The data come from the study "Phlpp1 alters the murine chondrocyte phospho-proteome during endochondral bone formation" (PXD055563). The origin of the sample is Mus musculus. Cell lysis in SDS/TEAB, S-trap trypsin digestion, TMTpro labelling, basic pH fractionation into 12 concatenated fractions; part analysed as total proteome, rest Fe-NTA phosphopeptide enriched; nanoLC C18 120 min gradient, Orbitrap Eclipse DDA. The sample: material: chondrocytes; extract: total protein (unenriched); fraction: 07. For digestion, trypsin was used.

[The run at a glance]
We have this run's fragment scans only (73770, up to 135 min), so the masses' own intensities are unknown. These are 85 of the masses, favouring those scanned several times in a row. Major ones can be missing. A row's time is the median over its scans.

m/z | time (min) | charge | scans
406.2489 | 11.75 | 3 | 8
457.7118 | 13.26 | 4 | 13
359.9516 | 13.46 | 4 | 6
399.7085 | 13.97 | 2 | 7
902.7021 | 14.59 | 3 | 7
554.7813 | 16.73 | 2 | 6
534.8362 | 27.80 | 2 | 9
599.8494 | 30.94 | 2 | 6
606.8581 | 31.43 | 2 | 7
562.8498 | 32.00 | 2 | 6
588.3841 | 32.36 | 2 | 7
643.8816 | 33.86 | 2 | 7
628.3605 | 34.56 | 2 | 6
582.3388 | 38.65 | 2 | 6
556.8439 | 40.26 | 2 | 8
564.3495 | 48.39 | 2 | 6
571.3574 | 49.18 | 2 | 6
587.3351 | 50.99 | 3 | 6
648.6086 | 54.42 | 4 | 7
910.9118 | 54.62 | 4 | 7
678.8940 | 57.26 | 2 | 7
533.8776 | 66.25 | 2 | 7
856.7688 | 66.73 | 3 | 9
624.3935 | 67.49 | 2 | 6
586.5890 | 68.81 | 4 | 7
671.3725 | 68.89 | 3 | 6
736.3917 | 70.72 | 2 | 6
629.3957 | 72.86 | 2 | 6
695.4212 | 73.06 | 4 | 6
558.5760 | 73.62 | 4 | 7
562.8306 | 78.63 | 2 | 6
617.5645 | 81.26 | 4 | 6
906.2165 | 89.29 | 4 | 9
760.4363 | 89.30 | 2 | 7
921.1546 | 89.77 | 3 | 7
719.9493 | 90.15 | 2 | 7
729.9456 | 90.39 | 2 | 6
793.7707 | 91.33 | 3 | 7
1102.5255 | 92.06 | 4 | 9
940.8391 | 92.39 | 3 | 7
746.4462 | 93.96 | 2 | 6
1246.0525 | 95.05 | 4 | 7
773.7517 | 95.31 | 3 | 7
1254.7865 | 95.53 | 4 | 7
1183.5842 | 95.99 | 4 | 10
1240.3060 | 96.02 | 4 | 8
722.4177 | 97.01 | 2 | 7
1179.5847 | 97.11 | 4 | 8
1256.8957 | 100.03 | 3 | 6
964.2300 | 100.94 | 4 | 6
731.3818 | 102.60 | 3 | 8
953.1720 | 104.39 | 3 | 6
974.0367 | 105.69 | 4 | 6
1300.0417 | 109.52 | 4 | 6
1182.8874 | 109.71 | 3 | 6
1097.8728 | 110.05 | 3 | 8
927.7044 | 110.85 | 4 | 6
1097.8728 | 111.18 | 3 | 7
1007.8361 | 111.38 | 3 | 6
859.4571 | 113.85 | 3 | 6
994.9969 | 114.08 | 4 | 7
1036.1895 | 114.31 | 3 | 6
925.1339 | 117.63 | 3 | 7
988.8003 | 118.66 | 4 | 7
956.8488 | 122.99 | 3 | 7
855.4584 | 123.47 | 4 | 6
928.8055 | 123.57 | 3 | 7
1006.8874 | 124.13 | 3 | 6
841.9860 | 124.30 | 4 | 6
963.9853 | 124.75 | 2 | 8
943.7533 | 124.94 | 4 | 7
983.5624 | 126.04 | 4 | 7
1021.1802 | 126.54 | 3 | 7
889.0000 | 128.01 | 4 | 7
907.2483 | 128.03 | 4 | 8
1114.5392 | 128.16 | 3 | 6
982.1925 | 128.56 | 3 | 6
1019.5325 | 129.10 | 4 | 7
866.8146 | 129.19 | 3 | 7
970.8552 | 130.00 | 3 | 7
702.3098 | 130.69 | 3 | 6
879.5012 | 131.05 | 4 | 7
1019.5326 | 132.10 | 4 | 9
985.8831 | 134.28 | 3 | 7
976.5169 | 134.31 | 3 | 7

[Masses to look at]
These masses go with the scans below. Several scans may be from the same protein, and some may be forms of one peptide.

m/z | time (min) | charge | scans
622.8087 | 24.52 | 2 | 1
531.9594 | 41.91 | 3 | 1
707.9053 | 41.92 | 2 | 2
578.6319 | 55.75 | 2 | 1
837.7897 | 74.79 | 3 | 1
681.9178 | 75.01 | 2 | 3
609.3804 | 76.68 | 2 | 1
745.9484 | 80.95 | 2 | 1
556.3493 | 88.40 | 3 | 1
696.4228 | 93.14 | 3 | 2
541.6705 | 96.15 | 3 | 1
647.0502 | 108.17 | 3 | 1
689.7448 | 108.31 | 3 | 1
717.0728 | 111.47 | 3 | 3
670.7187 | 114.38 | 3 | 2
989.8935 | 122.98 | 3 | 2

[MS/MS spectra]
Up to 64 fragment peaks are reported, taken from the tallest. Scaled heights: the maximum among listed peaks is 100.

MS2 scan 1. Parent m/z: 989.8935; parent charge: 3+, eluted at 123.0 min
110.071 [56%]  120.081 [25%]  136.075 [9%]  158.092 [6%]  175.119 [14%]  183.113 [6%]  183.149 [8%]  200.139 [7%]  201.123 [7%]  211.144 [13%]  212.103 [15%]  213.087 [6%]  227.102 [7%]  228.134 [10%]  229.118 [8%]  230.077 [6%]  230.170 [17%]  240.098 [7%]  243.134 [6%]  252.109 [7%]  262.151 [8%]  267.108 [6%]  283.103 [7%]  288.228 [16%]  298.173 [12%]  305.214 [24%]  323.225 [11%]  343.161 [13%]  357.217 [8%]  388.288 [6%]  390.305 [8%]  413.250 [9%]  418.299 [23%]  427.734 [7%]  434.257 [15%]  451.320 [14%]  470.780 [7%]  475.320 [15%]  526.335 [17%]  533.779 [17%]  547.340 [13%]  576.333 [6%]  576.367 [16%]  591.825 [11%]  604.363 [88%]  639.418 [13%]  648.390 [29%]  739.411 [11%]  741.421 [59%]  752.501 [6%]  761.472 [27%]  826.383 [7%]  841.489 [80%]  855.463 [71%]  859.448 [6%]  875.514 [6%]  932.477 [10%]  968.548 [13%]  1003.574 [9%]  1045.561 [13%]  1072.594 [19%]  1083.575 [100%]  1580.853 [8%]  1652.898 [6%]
Peptide: [TMTpro]-EITINQSLLAPLSVDIDPTIQQVR
Certainty: 0.90
Protein: Keratin, type II cytoskeletal 7 (Krt7, Q9DCV7) (or a close relative)
Peak assignments:
175.119: y1 +R
841.489: y7
1580.853: y14
434.257: b1 +[TMTpro]-E
547.340: b2 +I
648.390: b3 +T
761.472: b4 +I
875.514: b5 +N
1003.574: b6 +Q
158.092: y1-NH3
1072.594: b7-H2O
298.173: int. PLS
305.214: intact tag

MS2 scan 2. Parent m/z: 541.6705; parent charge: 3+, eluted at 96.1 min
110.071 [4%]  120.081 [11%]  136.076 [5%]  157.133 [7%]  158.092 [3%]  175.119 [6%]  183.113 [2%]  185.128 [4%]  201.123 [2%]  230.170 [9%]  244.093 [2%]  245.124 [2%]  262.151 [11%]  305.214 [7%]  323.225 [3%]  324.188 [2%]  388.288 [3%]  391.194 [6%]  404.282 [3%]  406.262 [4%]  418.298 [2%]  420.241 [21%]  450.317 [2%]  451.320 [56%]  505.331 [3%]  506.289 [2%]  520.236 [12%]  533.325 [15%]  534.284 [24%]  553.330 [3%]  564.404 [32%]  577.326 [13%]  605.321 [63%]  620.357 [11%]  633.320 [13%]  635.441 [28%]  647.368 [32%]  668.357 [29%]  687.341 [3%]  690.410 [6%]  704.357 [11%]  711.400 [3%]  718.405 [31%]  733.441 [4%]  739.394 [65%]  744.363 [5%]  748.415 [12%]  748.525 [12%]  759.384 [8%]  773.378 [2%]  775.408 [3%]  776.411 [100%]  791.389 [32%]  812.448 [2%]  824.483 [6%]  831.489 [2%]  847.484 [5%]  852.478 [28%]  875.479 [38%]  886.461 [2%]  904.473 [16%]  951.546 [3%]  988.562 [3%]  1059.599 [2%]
Peptide: [TMTpro]-DLNEVIAIK[TMTpro]
Certainty: 0.99
Protein: Golgb1 protein (Golgb1, B2RWW2)
Peak assignments:
451.320: y1 +K[TMTpro]
564.404: y2 +I
635.441: y3 +A
748.525: y4 +I
420.241: b1 +[TMTpro]-D
533.325: b2 +L
647.368: b3 +N
776.411: b4 +E
875.479: b5 +V
988.562: b6 +I
1059.599: b7 +A
759.384: b4-NH3
505.331: a2
748.415: a4
847.484: a5
157.133: int. IA-CO
185.128: int. IA
244.093: int. NE
305.214: intact tag

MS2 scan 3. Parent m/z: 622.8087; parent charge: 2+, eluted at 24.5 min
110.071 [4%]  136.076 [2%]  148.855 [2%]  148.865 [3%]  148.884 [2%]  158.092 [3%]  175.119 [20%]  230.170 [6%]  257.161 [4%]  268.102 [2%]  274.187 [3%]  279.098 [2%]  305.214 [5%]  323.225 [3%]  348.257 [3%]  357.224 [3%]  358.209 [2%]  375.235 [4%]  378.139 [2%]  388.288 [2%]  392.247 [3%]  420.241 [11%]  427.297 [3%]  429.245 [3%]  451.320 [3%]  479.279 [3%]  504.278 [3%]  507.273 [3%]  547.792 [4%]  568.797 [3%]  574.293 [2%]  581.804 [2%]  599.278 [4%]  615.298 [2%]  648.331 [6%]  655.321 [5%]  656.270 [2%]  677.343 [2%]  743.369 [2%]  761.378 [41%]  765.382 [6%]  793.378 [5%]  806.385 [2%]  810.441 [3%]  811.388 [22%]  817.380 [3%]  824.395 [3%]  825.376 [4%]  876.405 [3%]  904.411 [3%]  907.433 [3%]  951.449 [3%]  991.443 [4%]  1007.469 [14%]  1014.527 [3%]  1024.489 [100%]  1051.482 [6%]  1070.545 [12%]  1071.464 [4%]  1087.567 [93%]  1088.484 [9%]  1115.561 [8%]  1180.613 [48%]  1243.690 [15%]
Peptide: [TMTpro]-DSSTEM[Oxidation]VR
Certainty: 0.90
Protein: Disks large-associated protein 5 (Dlgap5, Q8K4R9)
Peak assignments:
175.119: y1 +R
274.187: y2 +V
825.376: y7
420.241: b1 +[TMTpro]-D
507.273: b2 +S
824.395: b5 +STE
158.092: y1-NH3
257.161: y2-NH3
357.224: y3-CH4SO
761.378: y7-CH4SO
677.343: b4-H2O
806.385: b5-H2O
907.433: b6-CH4SO
392.247: a1
479.279: a2
305.214: intact tag

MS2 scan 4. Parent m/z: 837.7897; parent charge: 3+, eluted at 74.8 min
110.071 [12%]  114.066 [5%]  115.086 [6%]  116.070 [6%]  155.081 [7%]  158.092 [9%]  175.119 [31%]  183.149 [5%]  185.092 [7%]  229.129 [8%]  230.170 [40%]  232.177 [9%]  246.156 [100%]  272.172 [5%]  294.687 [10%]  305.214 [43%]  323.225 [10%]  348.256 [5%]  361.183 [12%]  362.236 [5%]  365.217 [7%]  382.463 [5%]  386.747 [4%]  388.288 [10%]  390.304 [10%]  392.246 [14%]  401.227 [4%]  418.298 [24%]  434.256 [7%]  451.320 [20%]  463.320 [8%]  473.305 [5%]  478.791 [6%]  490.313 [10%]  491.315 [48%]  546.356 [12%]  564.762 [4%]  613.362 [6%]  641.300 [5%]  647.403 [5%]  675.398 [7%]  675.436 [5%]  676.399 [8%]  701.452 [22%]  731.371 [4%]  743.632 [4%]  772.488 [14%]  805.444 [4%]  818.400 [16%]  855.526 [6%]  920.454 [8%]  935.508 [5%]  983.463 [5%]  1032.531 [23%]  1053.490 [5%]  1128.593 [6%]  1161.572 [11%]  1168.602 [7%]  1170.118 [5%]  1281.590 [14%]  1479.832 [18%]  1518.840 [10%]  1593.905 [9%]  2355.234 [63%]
Peptide: [TMTpro]-LQEENK[TMTpro]ELTSQLEDAR
Certainty: 0.99
Protein: Golgb1 protein (Golgb1, B2RWW2)
Peak assignments:
175.119: y1 +R
246.156: y2 +A
361.183: y3 +D
731.371: y6 +QLE
818.400: y7 +S
1032.531: y9 +LT
1161.572: y10 +E
418.298: b1 +[TMTpro]-L
546.356: b2 +Q
675.398: b3 +E
1479.832: b7
158.092: y1-NH3
229.129: y2-NH3
390.304: a1
647.403: a3
675.436: int. K[TMTpro]EL
676.399: int. ENK[TMTpro]
305.214: intact tag

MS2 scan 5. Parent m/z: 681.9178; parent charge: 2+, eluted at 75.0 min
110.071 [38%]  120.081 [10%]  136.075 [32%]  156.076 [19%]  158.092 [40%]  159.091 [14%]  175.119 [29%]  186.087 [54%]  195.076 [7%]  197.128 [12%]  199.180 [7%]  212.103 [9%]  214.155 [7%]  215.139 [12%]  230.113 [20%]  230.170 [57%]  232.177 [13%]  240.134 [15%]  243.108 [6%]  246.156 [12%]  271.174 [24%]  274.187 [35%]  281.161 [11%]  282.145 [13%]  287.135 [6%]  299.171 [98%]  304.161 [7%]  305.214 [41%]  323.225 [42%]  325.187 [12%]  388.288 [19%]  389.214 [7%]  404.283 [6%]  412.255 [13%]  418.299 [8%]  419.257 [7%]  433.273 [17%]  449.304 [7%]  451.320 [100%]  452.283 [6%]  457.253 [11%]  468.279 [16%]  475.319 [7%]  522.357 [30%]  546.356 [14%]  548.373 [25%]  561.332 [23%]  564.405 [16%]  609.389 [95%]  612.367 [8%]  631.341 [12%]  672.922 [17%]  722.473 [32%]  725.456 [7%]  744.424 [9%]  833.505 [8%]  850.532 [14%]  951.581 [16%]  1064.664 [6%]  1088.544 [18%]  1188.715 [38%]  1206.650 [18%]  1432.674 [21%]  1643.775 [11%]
Peptide: NALLTQISAK[TMTpro]
Certainty: 0.99
Protein: Golgb1 protein (Golgb1, B2RWW2)
Peak assignments:
451.320: y1 +K[TMTpro]
522.357: y2 +A
609.389: y3 +S
722.473: y4 +I
850.532: y5 +Q
951.581: y6 +T
1064.664: y7 +L
186.087: b2 +NA
299.171: b3 +L
412.255: b4 +L
833.505: y5-NH3
281.161: b3-H2O
282.145: b3-NH3
158.092: a2
271.174: a3
197.128: int. LT-H2O
212.103: int. TQ-H2O
215.139: int. LT
230.113: int. TQ
305.214: intact tag

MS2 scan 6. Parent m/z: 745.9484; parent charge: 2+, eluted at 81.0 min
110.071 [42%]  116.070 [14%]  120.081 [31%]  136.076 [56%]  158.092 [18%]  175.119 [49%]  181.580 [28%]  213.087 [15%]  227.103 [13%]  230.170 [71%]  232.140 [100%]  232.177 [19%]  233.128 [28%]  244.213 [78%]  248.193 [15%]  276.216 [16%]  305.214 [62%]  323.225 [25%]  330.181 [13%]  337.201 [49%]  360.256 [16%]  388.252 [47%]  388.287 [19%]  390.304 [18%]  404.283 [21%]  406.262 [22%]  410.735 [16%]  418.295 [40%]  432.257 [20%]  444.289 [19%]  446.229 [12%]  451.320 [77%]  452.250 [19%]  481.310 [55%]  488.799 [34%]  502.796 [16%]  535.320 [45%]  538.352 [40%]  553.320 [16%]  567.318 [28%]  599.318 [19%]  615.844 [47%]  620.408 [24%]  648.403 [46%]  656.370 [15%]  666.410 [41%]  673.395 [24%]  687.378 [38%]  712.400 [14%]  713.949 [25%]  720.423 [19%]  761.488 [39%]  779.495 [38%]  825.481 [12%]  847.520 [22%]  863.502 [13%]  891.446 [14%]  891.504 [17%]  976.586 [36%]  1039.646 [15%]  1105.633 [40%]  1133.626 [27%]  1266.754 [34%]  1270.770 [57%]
Peptide: [TMTpro]-M[Oxidation]FILQSK[TMTpro]
Certainty: 0.99
Protein: Prefoldin subunit 1 (Pfdn1, Q9CWM4)
Peak assignments:
451.320: y1 +K[TMTpro]
538.352: y2 +S
666.410: y3 +Q
779.495: y4 +L
1039.646: y6 +FI
452.250: b1 +[TMTpro]-M[Oxidation]
599.318: b2 +F
712.400: b3 +I
825.481: b4 +L
648.403: y3-H2O
761.488: y4-H2O
535.320: b2-CH4SO
713.949: p-CH4SO 2+
120.081: immonium F
305.214: intact tag

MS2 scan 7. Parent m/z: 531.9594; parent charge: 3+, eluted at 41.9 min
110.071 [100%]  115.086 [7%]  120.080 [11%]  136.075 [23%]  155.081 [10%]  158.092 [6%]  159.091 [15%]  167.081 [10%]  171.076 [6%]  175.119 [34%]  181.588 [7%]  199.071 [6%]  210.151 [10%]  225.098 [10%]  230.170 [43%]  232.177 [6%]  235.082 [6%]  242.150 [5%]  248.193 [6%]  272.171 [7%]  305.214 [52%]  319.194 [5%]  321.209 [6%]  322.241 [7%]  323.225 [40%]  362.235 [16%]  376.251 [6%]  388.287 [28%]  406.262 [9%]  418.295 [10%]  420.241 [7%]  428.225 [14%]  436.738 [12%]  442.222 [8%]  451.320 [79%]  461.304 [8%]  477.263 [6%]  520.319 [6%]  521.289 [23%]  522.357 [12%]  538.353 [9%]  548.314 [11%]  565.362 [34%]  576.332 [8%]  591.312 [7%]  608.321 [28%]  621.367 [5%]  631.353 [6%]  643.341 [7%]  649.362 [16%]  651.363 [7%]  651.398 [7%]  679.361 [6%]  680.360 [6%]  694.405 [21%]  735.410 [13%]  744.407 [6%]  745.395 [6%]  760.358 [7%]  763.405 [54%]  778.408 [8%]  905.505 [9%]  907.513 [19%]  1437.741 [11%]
Peptide: [TMTpro]-GWTNHENK[TMTpro]
Certainty: 0.99
Protein: Ubiquitin-conjugating enzyme E2 variant 3 (Uevld, Q3U1V6)
Peak assignments:
451.320: y1 +K[TMTpro]
565.362: y2 +N
694.405: y3 +E
362.235: b1 +[TMTpro]-G
548.314: b2 +W
649.362: b3 +T
763.405: b4 +N
631.353: b3-H2O
745.395: b4-H2O
442.222: b5-NH3 2+
520.319: a2
621.367: a3
735.410: a4
110.071: immonium H
159.091: immonium W
305.214: intact tag

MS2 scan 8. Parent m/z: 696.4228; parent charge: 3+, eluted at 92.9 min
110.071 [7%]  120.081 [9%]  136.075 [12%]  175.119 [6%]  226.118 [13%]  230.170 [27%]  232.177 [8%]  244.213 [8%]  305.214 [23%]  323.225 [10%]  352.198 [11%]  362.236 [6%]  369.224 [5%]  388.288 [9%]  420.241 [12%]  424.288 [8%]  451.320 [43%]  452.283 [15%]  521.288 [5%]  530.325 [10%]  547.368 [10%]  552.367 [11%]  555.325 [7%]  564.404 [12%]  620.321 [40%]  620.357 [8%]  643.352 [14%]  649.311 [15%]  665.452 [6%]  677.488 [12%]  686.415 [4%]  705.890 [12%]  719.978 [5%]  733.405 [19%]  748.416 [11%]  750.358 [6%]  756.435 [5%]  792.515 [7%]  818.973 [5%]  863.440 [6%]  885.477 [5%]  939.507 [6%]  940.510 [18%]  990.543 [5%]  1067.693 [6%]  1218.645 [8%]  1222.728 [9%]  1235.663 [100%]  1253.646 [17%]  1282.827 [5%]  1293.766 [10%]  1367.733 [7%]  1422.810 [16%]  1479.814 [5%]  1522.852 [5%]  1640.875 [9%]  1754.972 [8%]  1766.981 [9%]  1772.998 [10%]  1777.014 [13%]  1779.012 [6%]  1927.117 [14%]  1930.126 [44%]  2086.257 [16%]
Peptide: [TMTpro]-DNDTLK[TMTpro]DLLK[TMTpro]
Certainty: 0.99
Protein: Golgi reassembly-stacking protein 2 (Gorasp2, Q99JX3)
Peak assignments:
451.320: y1 +K[TMTpro]
564.404: y2 +L
677.488: y3 +L
792.515: y4 +D
719.978: y7 2+ +TLK[TMTpro]
420.241: b1 +[TMTpro]-D
649.311: b3 +ND
750.358: b4 +T
863.440: b5 +L
705.890: b7 2+ +K[TMTpro]D
818.973: b9 2+ +LL
305.214: intact tag

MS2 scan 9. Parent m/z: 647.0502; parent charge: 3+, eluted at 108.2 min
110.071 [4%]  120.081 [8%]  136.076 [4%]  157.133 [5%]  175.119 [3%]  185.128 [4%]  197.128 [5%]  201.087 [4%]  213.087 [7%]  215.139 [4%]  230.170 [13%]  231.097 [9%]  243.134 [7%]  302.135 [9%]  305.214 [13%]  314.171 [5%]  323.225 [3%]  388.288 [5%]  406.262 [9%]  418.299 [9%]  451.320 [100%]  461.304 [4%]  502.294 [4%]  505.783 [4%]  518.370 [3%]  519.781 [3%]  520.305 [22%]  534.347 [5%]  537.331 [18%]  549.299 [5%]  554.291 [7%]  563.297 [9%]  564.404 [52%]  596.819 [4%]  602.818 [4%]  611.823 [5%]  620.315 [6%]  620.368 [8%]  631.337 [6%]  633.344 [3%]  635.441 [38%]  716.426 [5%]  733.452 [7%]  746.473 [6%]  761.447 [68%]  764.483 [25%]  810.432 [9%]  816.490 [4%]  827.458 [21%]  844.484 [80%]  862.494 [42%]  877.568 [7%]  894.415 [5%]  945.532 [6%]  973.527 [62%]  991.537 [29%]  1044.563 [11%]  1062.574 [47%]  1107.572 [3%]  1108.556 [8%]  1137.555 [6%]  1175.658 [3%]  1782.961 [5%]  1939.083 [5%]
Peptide: [TMTpro]-TNQLTEALEAIK[TMTpro]
Certainty: 0.99
Protein: Golgb1 protein (Golgb1, B2RWW2)
Peak assignments:
451.320: y1 +K[TMTpro]
564.404: y2 +I
635.441: y3 +A
764.483: y4 +E
877.568: y5 +L
406.262: b1 +[TMTpro]-T
520.305: b2 +N
761.447: b4 +QL
862.494: b5 +T
991.537: b6 +E
1062.574: b7 +A
1175.658: b8 +L
746.473: y4-H2O
502.294: b2-H2O
631.337: b3-NH3
844.484: b5-H2O
973.527: b6-H2O
1044.563: b7-H2O
620.368: a3
733.452: a4
157.133: int. AL-CO
185.128: int. AL
197.128: int. LT-H2O
201.087: int. EA
213.087: int. TE-H2O
215.139: int. LT
231.097: int. TE
243.134: int. LE
302.135: int. TEA
314.171: int. EAL
305.214: intact tag

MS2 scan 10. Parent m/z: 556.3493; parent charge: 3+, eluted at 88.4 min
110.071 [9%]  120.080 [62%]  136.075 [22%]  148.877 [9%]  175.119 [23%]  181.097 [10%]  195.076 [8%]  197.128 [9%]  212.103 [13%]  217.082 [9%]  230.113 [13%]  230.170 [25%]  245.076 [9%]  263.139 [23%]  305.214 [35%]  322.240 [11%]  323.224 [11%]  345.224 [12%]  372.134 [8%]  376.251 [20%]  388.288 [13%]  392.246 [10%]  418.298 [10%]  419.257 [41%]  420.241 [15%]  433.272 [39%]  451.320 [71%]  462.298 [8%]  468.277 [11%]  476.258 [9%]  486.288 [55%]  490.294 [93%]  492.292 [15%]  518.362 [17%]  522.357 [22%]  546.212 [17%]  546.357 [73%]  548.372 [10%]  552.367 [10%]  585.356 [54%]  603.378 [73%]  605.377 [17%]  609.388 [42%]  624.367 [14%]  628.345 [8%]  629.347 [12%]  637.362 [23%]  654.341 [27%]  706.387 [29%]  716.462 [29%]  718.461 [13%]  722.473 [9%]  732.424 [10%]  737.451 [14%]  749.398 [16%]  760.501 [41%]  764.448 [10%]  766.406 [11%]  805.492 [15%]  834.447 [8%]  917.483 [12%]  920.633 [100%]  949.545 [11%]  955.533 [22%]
Compared with scan 5, this peptide measures about 304.21 Da heavier. Shared peaks include that scan's y1, y2, y3 and y4. Moved by the same mass: scan 5's b2 to 490.294, b3 to 603.378, b4 to 716.462.
Peptide: [TMTpro]-NALLTQISAK[TMTpro]
Certainty: 0.99
Protein: Golgb1 protein (Golgb1, B2RWW2)
Peak assignments:
451.320: y1 +K[TMTpro]
522.357: y2 +A
609.388: y3 +S
722.473: y4 +I
419.257: b1 +[TMTpro]-N
490.294: b2 +A
603.378: b3 +L
716.462: b4 +L
462.298: a2
305.214: intact tag

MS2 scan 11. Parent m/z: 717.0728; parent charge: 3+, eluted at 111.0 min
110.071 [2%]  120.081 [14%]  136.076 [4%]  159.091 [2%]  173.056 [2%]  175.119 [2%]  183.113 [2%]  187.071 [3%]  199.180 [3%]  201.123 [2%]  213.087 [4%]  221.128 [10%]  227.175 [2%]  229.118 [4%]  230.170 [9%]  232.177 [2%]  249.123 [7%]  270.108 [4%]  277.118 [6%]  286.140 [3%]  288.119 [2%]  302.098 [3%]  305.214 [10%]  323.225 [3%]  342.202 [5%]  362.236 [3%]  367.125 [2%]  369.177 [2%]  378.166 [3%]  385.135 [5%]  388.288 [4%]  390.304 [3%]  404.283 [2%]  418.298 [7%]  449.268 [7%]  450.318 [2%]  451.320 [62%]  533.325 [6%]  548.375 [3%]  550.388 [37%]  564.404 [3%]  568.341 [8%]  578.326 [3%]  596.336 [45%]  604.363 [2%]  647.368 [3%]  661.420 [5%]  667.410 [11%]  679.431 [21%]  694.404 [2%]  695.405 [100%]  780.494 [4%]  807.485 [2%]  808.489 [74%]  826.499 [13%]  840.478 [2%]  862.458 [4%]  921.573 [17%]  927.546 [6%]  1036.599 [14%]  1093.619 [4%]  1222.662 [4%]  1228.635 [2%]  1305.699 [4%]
Peptide: [TMTpro]-GSFVLLDGETFEVK[TMTpro]
Certainty: 0.99
Protein: Selenium-binding protein 2 (Selenbp2, Q63836) (or a close relative)
Peak assignments:
451.320: y1 +K[TMTpro]
550.388: y2 +V
679.431: y3 +E
826.499: y4 +F
927.546: y5 +T
1228.635: y8 +DGE
362.236: b1 +[TMTpro]-G
449.268: b2 +S
596.336: b3 +F
695.405: b4 +V
808.489: b5 +L
921.573: b6 +L
1036.599: b7 +D
1093.619: b8 +G
1222.662: b9 +E
661.420: y3-H2O
578.326: b3-H2O
1305.699: b10-H2O
568.341: a3
667.410: a4
780.494: a5
173.056: int. DG
187.071: int. GE
199.180: int. LL-CO
201.123: int. LD-CO
221.128: int. TF-CO
227.175: int. LL
229.118: int. LD
249.123: int. TF
270.108: int. GET-H2O
277.118: int. FE
286.140: int. LDG
288.119: int. GET
302.098: int. DGE
342.202: int. LLD
378.166: int. ETF
120.081: immonium F
305.214: intact tag

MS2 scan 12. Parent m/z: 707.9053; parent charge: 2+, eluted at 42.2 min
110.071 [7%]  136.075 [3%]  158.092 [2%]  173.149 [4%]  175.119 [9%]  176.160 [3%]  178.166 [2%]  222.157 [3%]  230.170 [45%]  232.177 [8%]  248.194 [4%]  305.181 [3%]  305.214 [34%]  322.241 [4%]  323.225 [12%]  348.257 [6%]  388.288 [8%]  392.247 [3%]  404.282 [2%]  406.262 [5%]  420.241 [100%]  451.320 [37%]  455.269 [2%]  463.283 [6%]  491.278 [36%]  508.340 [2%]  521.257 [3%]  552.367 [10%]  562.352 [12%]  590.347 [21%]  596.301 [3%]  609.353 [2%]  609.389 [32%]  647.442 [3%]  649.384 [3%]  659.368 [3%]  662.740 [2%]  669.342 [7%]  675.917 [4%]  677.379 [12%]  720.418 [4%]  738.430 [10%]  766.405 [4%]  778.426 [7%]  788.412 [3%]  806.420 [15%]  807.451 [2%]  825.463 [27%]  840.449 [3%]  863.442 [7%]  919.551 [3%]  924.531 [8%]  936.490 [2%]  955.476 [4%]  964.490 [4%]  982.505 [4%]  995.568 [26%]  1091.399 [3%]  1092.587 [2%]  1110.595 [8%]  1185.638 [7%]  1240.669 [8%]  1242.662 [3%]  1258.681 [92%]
Peptide: [TMTpro]-DALSDSAK[TMTpro]
Certainty: 0.75
Protein: Golgb1 protein (Golgb1, B2RWW2), if the peptide is right
Peak assignments:
451.320: y1 +K[TMTpro]
609.389: y3 +SA
924.531: y6 +LSD
995.568: y7 +A
420.241: b1 +[TMTpro]-D
491.278: b2 +A
806.420: b5 +LSD
964.490: b7 +SA
788.412: b5-H2O
392.247: a1
463.283: a2
778.426: a5
936.490: a7
305.214: intact tag

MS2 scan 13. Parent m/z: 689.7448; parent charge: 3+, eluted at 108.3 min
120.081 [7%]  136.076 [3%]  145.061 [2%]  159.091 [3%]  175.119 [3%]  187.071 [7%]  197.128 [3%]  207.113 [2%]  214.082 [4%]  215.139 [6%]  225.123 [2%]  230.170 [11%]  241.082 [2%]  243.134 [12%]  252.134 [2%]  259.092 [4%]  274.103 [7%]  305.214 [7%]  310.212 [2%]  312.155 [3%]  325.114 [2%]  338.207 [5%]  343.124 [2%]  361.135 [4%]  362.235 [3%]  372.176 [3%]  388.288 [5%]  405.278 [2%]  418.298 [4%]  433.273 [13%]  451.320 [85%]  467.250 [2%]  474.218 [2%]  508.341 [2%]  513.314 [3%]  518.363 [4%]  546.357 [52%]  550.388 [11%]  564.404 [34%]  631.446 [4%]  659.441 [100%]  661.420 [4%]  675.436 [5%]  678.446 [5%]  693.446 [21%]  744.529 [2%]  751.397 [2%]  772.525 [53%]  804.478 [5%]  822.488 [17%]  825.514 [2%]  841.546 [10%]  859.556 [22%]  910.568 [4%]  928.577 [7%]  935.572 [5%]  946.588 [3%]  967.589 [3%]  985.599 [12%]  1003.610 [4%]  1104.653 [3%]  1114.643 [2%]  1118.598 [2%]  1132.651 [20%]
Peptide: [TMTpro]-GALLLSSGELEELK[TMTpro]
Certainty: 0.99
Protein: Golgb1 protein (Golgb1, B2RWW2)
Peak assignments:
451.320: y1 +K[TMTpro]
564.404: y2 +L
693.446: y3 +E
822.488: y4 +E
935.572: y5 +L
362.235: b1 +[TMTpro]-G
433.273: b2 +A
546.357: b3 +L
659.441: b4 +L
772.525: b5 +L
859.556: b6 +S
946.588: b7 +S
1003.610: b8 +G
1132.651: b9 +E
675.436: y3-H2O
804.478: y4-H2O
841.546: b6-H2O
928.577: b7-H2O
985.599: b8-H2O
1114.643: b9-H2O
405.278: a2
518.363: a3
631.446: a4
744.529: a5
1104.653: a9
145.061: int. SG
187.071: int. GE
215.139: int. EL-CO
225.123: int. EL-H2O
241.082: int. EE-H2O
243.134: int. EL
259.092: int. EE
274.103: int. SGE
361.135: int. SSGE
372.176: int. ELE
305.214: intact tag

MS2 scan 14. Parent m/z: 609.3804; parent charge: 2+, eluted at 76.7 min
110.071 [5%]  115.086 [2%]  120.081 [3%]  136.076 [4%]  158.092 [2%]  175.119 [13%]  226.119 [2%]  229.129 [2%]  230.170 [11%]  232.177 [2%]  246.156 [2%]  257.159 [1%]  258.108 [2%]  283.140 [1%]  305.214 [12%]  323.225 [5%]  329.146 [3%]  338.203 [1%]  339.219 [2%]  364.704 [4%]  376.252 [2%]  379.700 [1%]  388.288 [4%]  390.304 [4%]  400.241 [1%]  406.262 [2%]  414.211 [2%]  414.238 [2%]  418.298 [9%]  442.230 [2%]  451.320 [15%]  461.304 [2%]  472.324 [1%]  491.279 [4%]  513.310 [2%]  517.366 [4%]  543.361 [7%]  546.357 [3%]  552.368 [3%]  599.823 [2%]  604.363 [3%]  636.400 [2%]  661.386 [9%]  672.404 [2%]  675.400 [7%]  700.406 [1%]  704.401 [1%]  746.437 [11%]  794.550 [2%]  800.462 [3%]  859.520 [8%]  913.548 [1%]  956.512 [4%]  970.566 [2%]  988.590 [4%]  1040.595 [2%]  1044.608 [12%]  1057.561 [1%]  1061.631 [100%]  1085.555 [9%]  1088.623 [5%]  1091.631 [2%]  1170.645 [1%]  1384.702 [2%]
Peptide: [TMTpro]-LQEALIAR
Certainty: 0.99
Protein: Golgb1 protein (Golgb1, B2RWW2)
Peak assignments:
175.119: y1 +R
246.156: y2 +A
472.324: y4 +LI
543.361: y5 +A
672.404: y6 +E
800.462: y7 +Q
418.298: b1 +[TMTpro]-L
546.357: b2 +Q
675.400: b3 +E
746.437: b4 +A
859.520: b5 +L
158.092: y1-NH3
229.129: y2-NH3
390.304: a1
329.146: int. QEA
442.230: int. QEAL
305.214: intact tag

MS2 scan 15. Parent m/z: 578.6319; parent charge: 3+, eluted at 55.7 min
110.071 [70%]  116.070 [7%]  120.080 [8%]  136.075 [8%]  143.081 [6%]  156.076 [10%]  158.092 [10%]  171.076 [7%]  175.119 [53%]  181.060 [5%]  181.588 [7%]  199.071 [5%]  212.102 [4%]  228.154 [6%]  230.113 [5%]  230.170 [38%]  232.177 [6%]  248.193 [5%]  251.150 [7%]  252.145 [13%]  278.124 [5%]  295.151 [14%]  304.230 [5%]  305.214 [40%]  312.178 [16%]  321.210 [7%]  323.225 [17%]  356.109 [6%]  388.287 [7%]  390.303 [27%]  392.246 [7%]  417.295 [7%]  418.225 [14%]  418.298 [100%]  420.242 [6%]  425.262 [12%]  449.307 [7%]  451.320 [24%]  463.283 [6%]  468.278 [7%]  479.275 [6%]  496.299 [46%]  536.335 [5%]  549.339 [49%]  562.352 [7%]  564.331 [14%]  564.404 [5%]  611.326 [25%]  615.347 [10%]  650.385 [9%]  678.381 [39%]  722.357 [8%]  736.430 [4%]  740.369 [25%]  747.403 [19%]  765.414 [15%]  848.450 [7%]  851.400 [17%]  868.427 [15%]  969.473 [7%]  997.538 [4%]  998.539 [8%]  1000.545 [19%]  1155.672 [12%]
Peptide: [TMTpro]-IMESTQEDALHR
Certainty: 0.99
Protein: Golgb1 protein (Golgb1, B2RWW2)
Peak assignments:
175.119: y1 +R
312.178: y2 +H
425.262: y3 +L
496.299: y4 +A
611.326: y5 +D
740.369: y6 +E
868.427: y7 +Q
969.473: y8 +T
418.298: b1 +[TMTpro]-I
549.339: b2 +M
678.381: b3 +E
765.414: b4 +S
158.092: y1-NH3
295.151: y2-NH3
479.275: y4-NH3
722.357: y6-H2O
851.400: y7-NH3
747.403: b4-H2O
848.450: b5-H2O
390.303: a1
650.385: a3
212.102: int. TQ-H2O
230.113: int. TQ
251.150: int. LH
110.071: immonium H
305.214: intact tag

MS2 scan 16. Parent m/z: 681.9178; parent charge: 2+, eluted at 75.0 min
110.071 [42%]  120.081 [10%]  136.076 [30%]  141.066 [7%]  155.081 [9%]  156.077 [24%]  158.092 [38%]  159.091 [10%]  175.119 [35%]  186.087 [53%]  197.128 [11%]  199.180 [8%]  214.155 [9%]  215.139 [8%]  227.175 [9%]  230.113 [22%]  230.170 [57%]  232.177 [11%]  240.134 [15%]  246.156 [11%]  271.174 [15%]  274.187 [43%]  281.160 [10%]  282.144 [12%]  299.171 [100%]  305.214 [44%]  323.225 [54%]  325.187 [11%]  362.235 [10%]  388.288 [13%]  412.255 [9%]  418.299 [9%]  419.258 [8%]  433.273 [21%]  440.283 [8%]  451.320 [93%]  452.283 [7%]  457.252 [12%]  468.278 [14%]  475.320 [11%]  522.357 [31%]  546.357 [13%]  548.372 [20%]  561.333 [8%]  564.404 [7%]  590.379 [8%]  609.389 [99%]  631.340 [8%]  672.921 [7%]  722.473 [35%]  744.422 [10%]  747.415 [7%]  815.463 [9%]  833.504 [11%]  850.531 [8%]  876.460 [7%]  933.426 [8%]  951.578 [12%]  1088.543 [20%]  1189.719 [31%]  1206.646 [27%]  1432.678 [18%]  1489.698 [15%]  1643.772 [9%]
The same precursor as scan 5 and at about the same time. The peaks in common include that scan's b3, b4, y1, y2, y3, y4, y5 and y6.
Peptide: NALLTQISAK[TMTpro]
Certainty: 0.99
Protein: Golgb1 protein (Golgb1, B2RWW2)
Peak assignments:
451.320: y1 +K[TMTpro]
522.357: y2 +A
609.389: y3 +S
722.473: y4 +I
850.531: y5 +Q
951.578: y6 +T
186.087: b2 +NA
299.171: b3 +L
412.255: b4 +L
833.504: y5-NH3
281.160: b3-H2O
282.144: b3-NH3
158.092: a2
271.174: a3
305.214: intact tag

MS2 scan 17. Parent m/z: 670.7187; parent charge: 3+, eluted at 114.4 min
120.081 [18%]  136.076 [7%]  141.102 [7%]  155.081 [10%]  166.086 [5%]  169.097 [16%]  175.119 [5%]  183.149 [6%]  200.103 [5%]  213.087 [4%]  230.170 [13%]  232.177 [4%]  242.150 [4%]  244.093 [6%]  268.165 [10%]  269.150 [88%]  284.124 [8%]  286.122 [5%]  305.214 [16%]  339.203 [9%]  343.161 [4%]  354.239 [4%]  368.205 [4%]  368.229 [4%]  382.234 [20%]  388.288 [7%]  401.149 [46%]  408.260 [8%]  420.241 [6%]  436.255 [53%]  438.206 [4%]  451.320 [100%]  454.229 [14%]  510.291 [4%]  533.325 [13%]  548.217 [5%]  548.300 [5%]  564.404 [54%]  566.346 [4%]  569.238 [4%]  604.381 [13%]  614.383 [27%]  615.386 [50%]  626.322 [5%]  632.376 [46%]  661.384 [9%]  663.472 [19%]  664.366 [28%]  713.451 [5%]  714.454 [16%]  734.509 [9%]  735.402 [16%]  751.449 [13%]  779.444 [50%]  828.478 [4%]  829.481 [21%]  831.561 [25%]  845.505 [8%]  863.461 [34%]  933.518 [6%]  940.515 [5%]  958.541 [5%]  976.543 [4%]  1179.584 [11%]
Peptide: [TMTpro]-MPVFPGMDPAVLK[TMTpro]
Certainty: 0.99
Protein: Uncharacterized protein KIAA1671 (Kiaa1671, Q8BRV5)
Peak assignments:
451.320: y1 +K[TMTpro]
564.404: y2 +L
663.472: y3 +V
734.509: y4 +A
831.561: y5 +P
436.255: b1 +[TMTpro]-M
632.376: b3 +PV
779.444: b4 +F
933.518: b6 +PG
1179.584: b8 +MD
408.260: a1
604.381: a3
751.449: a4
268.165: int. PAV
284.124: int. DPA
286.122: int. PGM
401.149: int. PGMD
569.238: int. PGMDPA
120.081: immonium F
305.214: intact tag

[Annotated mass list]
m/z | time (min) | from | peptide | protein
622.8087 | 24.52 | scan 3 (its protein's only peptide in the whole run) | [TMTpro]-DSSTEM[Oxidation]VR | Dlgap5 (rests on one peptide)
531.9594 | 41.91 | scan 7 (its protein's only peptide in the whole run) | [TMTpro]-GWTNHENK[TMTpro] | Uevld (rests on one peptide)
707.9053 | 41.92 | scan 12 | [TMTpro]-DALSDSAK[TMTpro] (uncertain) | Golgb1, if the peptide is right
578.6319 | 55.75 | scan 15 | [TMTpro]-IMESTQEDALHR | Golgb1
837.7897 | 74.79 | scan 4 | [TMTpro]-LQEENK[TMTpro]ELTSQLEDAR | Golgb1
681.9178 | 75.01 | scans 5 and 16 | NALLTQISAK[TMTpro] | Golgb1
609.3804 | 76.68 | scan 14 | [TMTpro]-LQEALIAR | Golgb1
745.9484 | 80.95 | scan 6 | [TMTpro]-M[Oxidation]FILQSK[TMTpro] | Pfdn1
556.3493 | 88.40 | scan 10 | [TMTpro]-NALLTQISAK[TMTpro] | Golgb1
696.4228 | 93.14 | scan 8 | [TMTpro]-DNDTLK[TMTpro]DLLK[TMTpro] | Gorasp2
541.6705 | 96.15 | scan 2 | [TMTpro]-DLNEVIAIK[TMTpro] | Golgb1
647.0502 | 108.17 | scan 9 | [TMTpro]-TNQLTEALEAIK[TMTpro] | Golgb1
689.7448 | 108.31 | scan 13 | [TMTpro]-GALLLSSGELEELK[TMTpro] | Golgb1
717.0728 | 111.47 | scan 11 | [TMTpro]-GSFVLLDGETFEVK[TMTpro] | Selenbp2 (or a close relative)
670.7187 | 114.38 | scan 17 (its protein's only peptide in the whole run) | [TMTpro]-MPVFPGMDPAVLK[TMTpro] | Kiaa1671 (rests on one peptide)
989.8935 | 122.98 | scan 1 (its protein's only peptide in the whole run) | [TMTpro]-EITINQSLLAPLSVDIDPTIQQVR | Krt7 (or a close relative) (rests on one peptide)

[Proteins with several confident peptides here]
- Scans 2, 4, 5, 9, 10, 13, 14, 15 and 16: 7 peptides of Golgb1 protein (Golgb1, B2RWW2). These scans cover residues 45-56, 493-506, 1174-1181, 1859-1868, 2270-2285, 2426-2437 and 2527-2535 of its 3238 residues. Scan 12 may belong here too.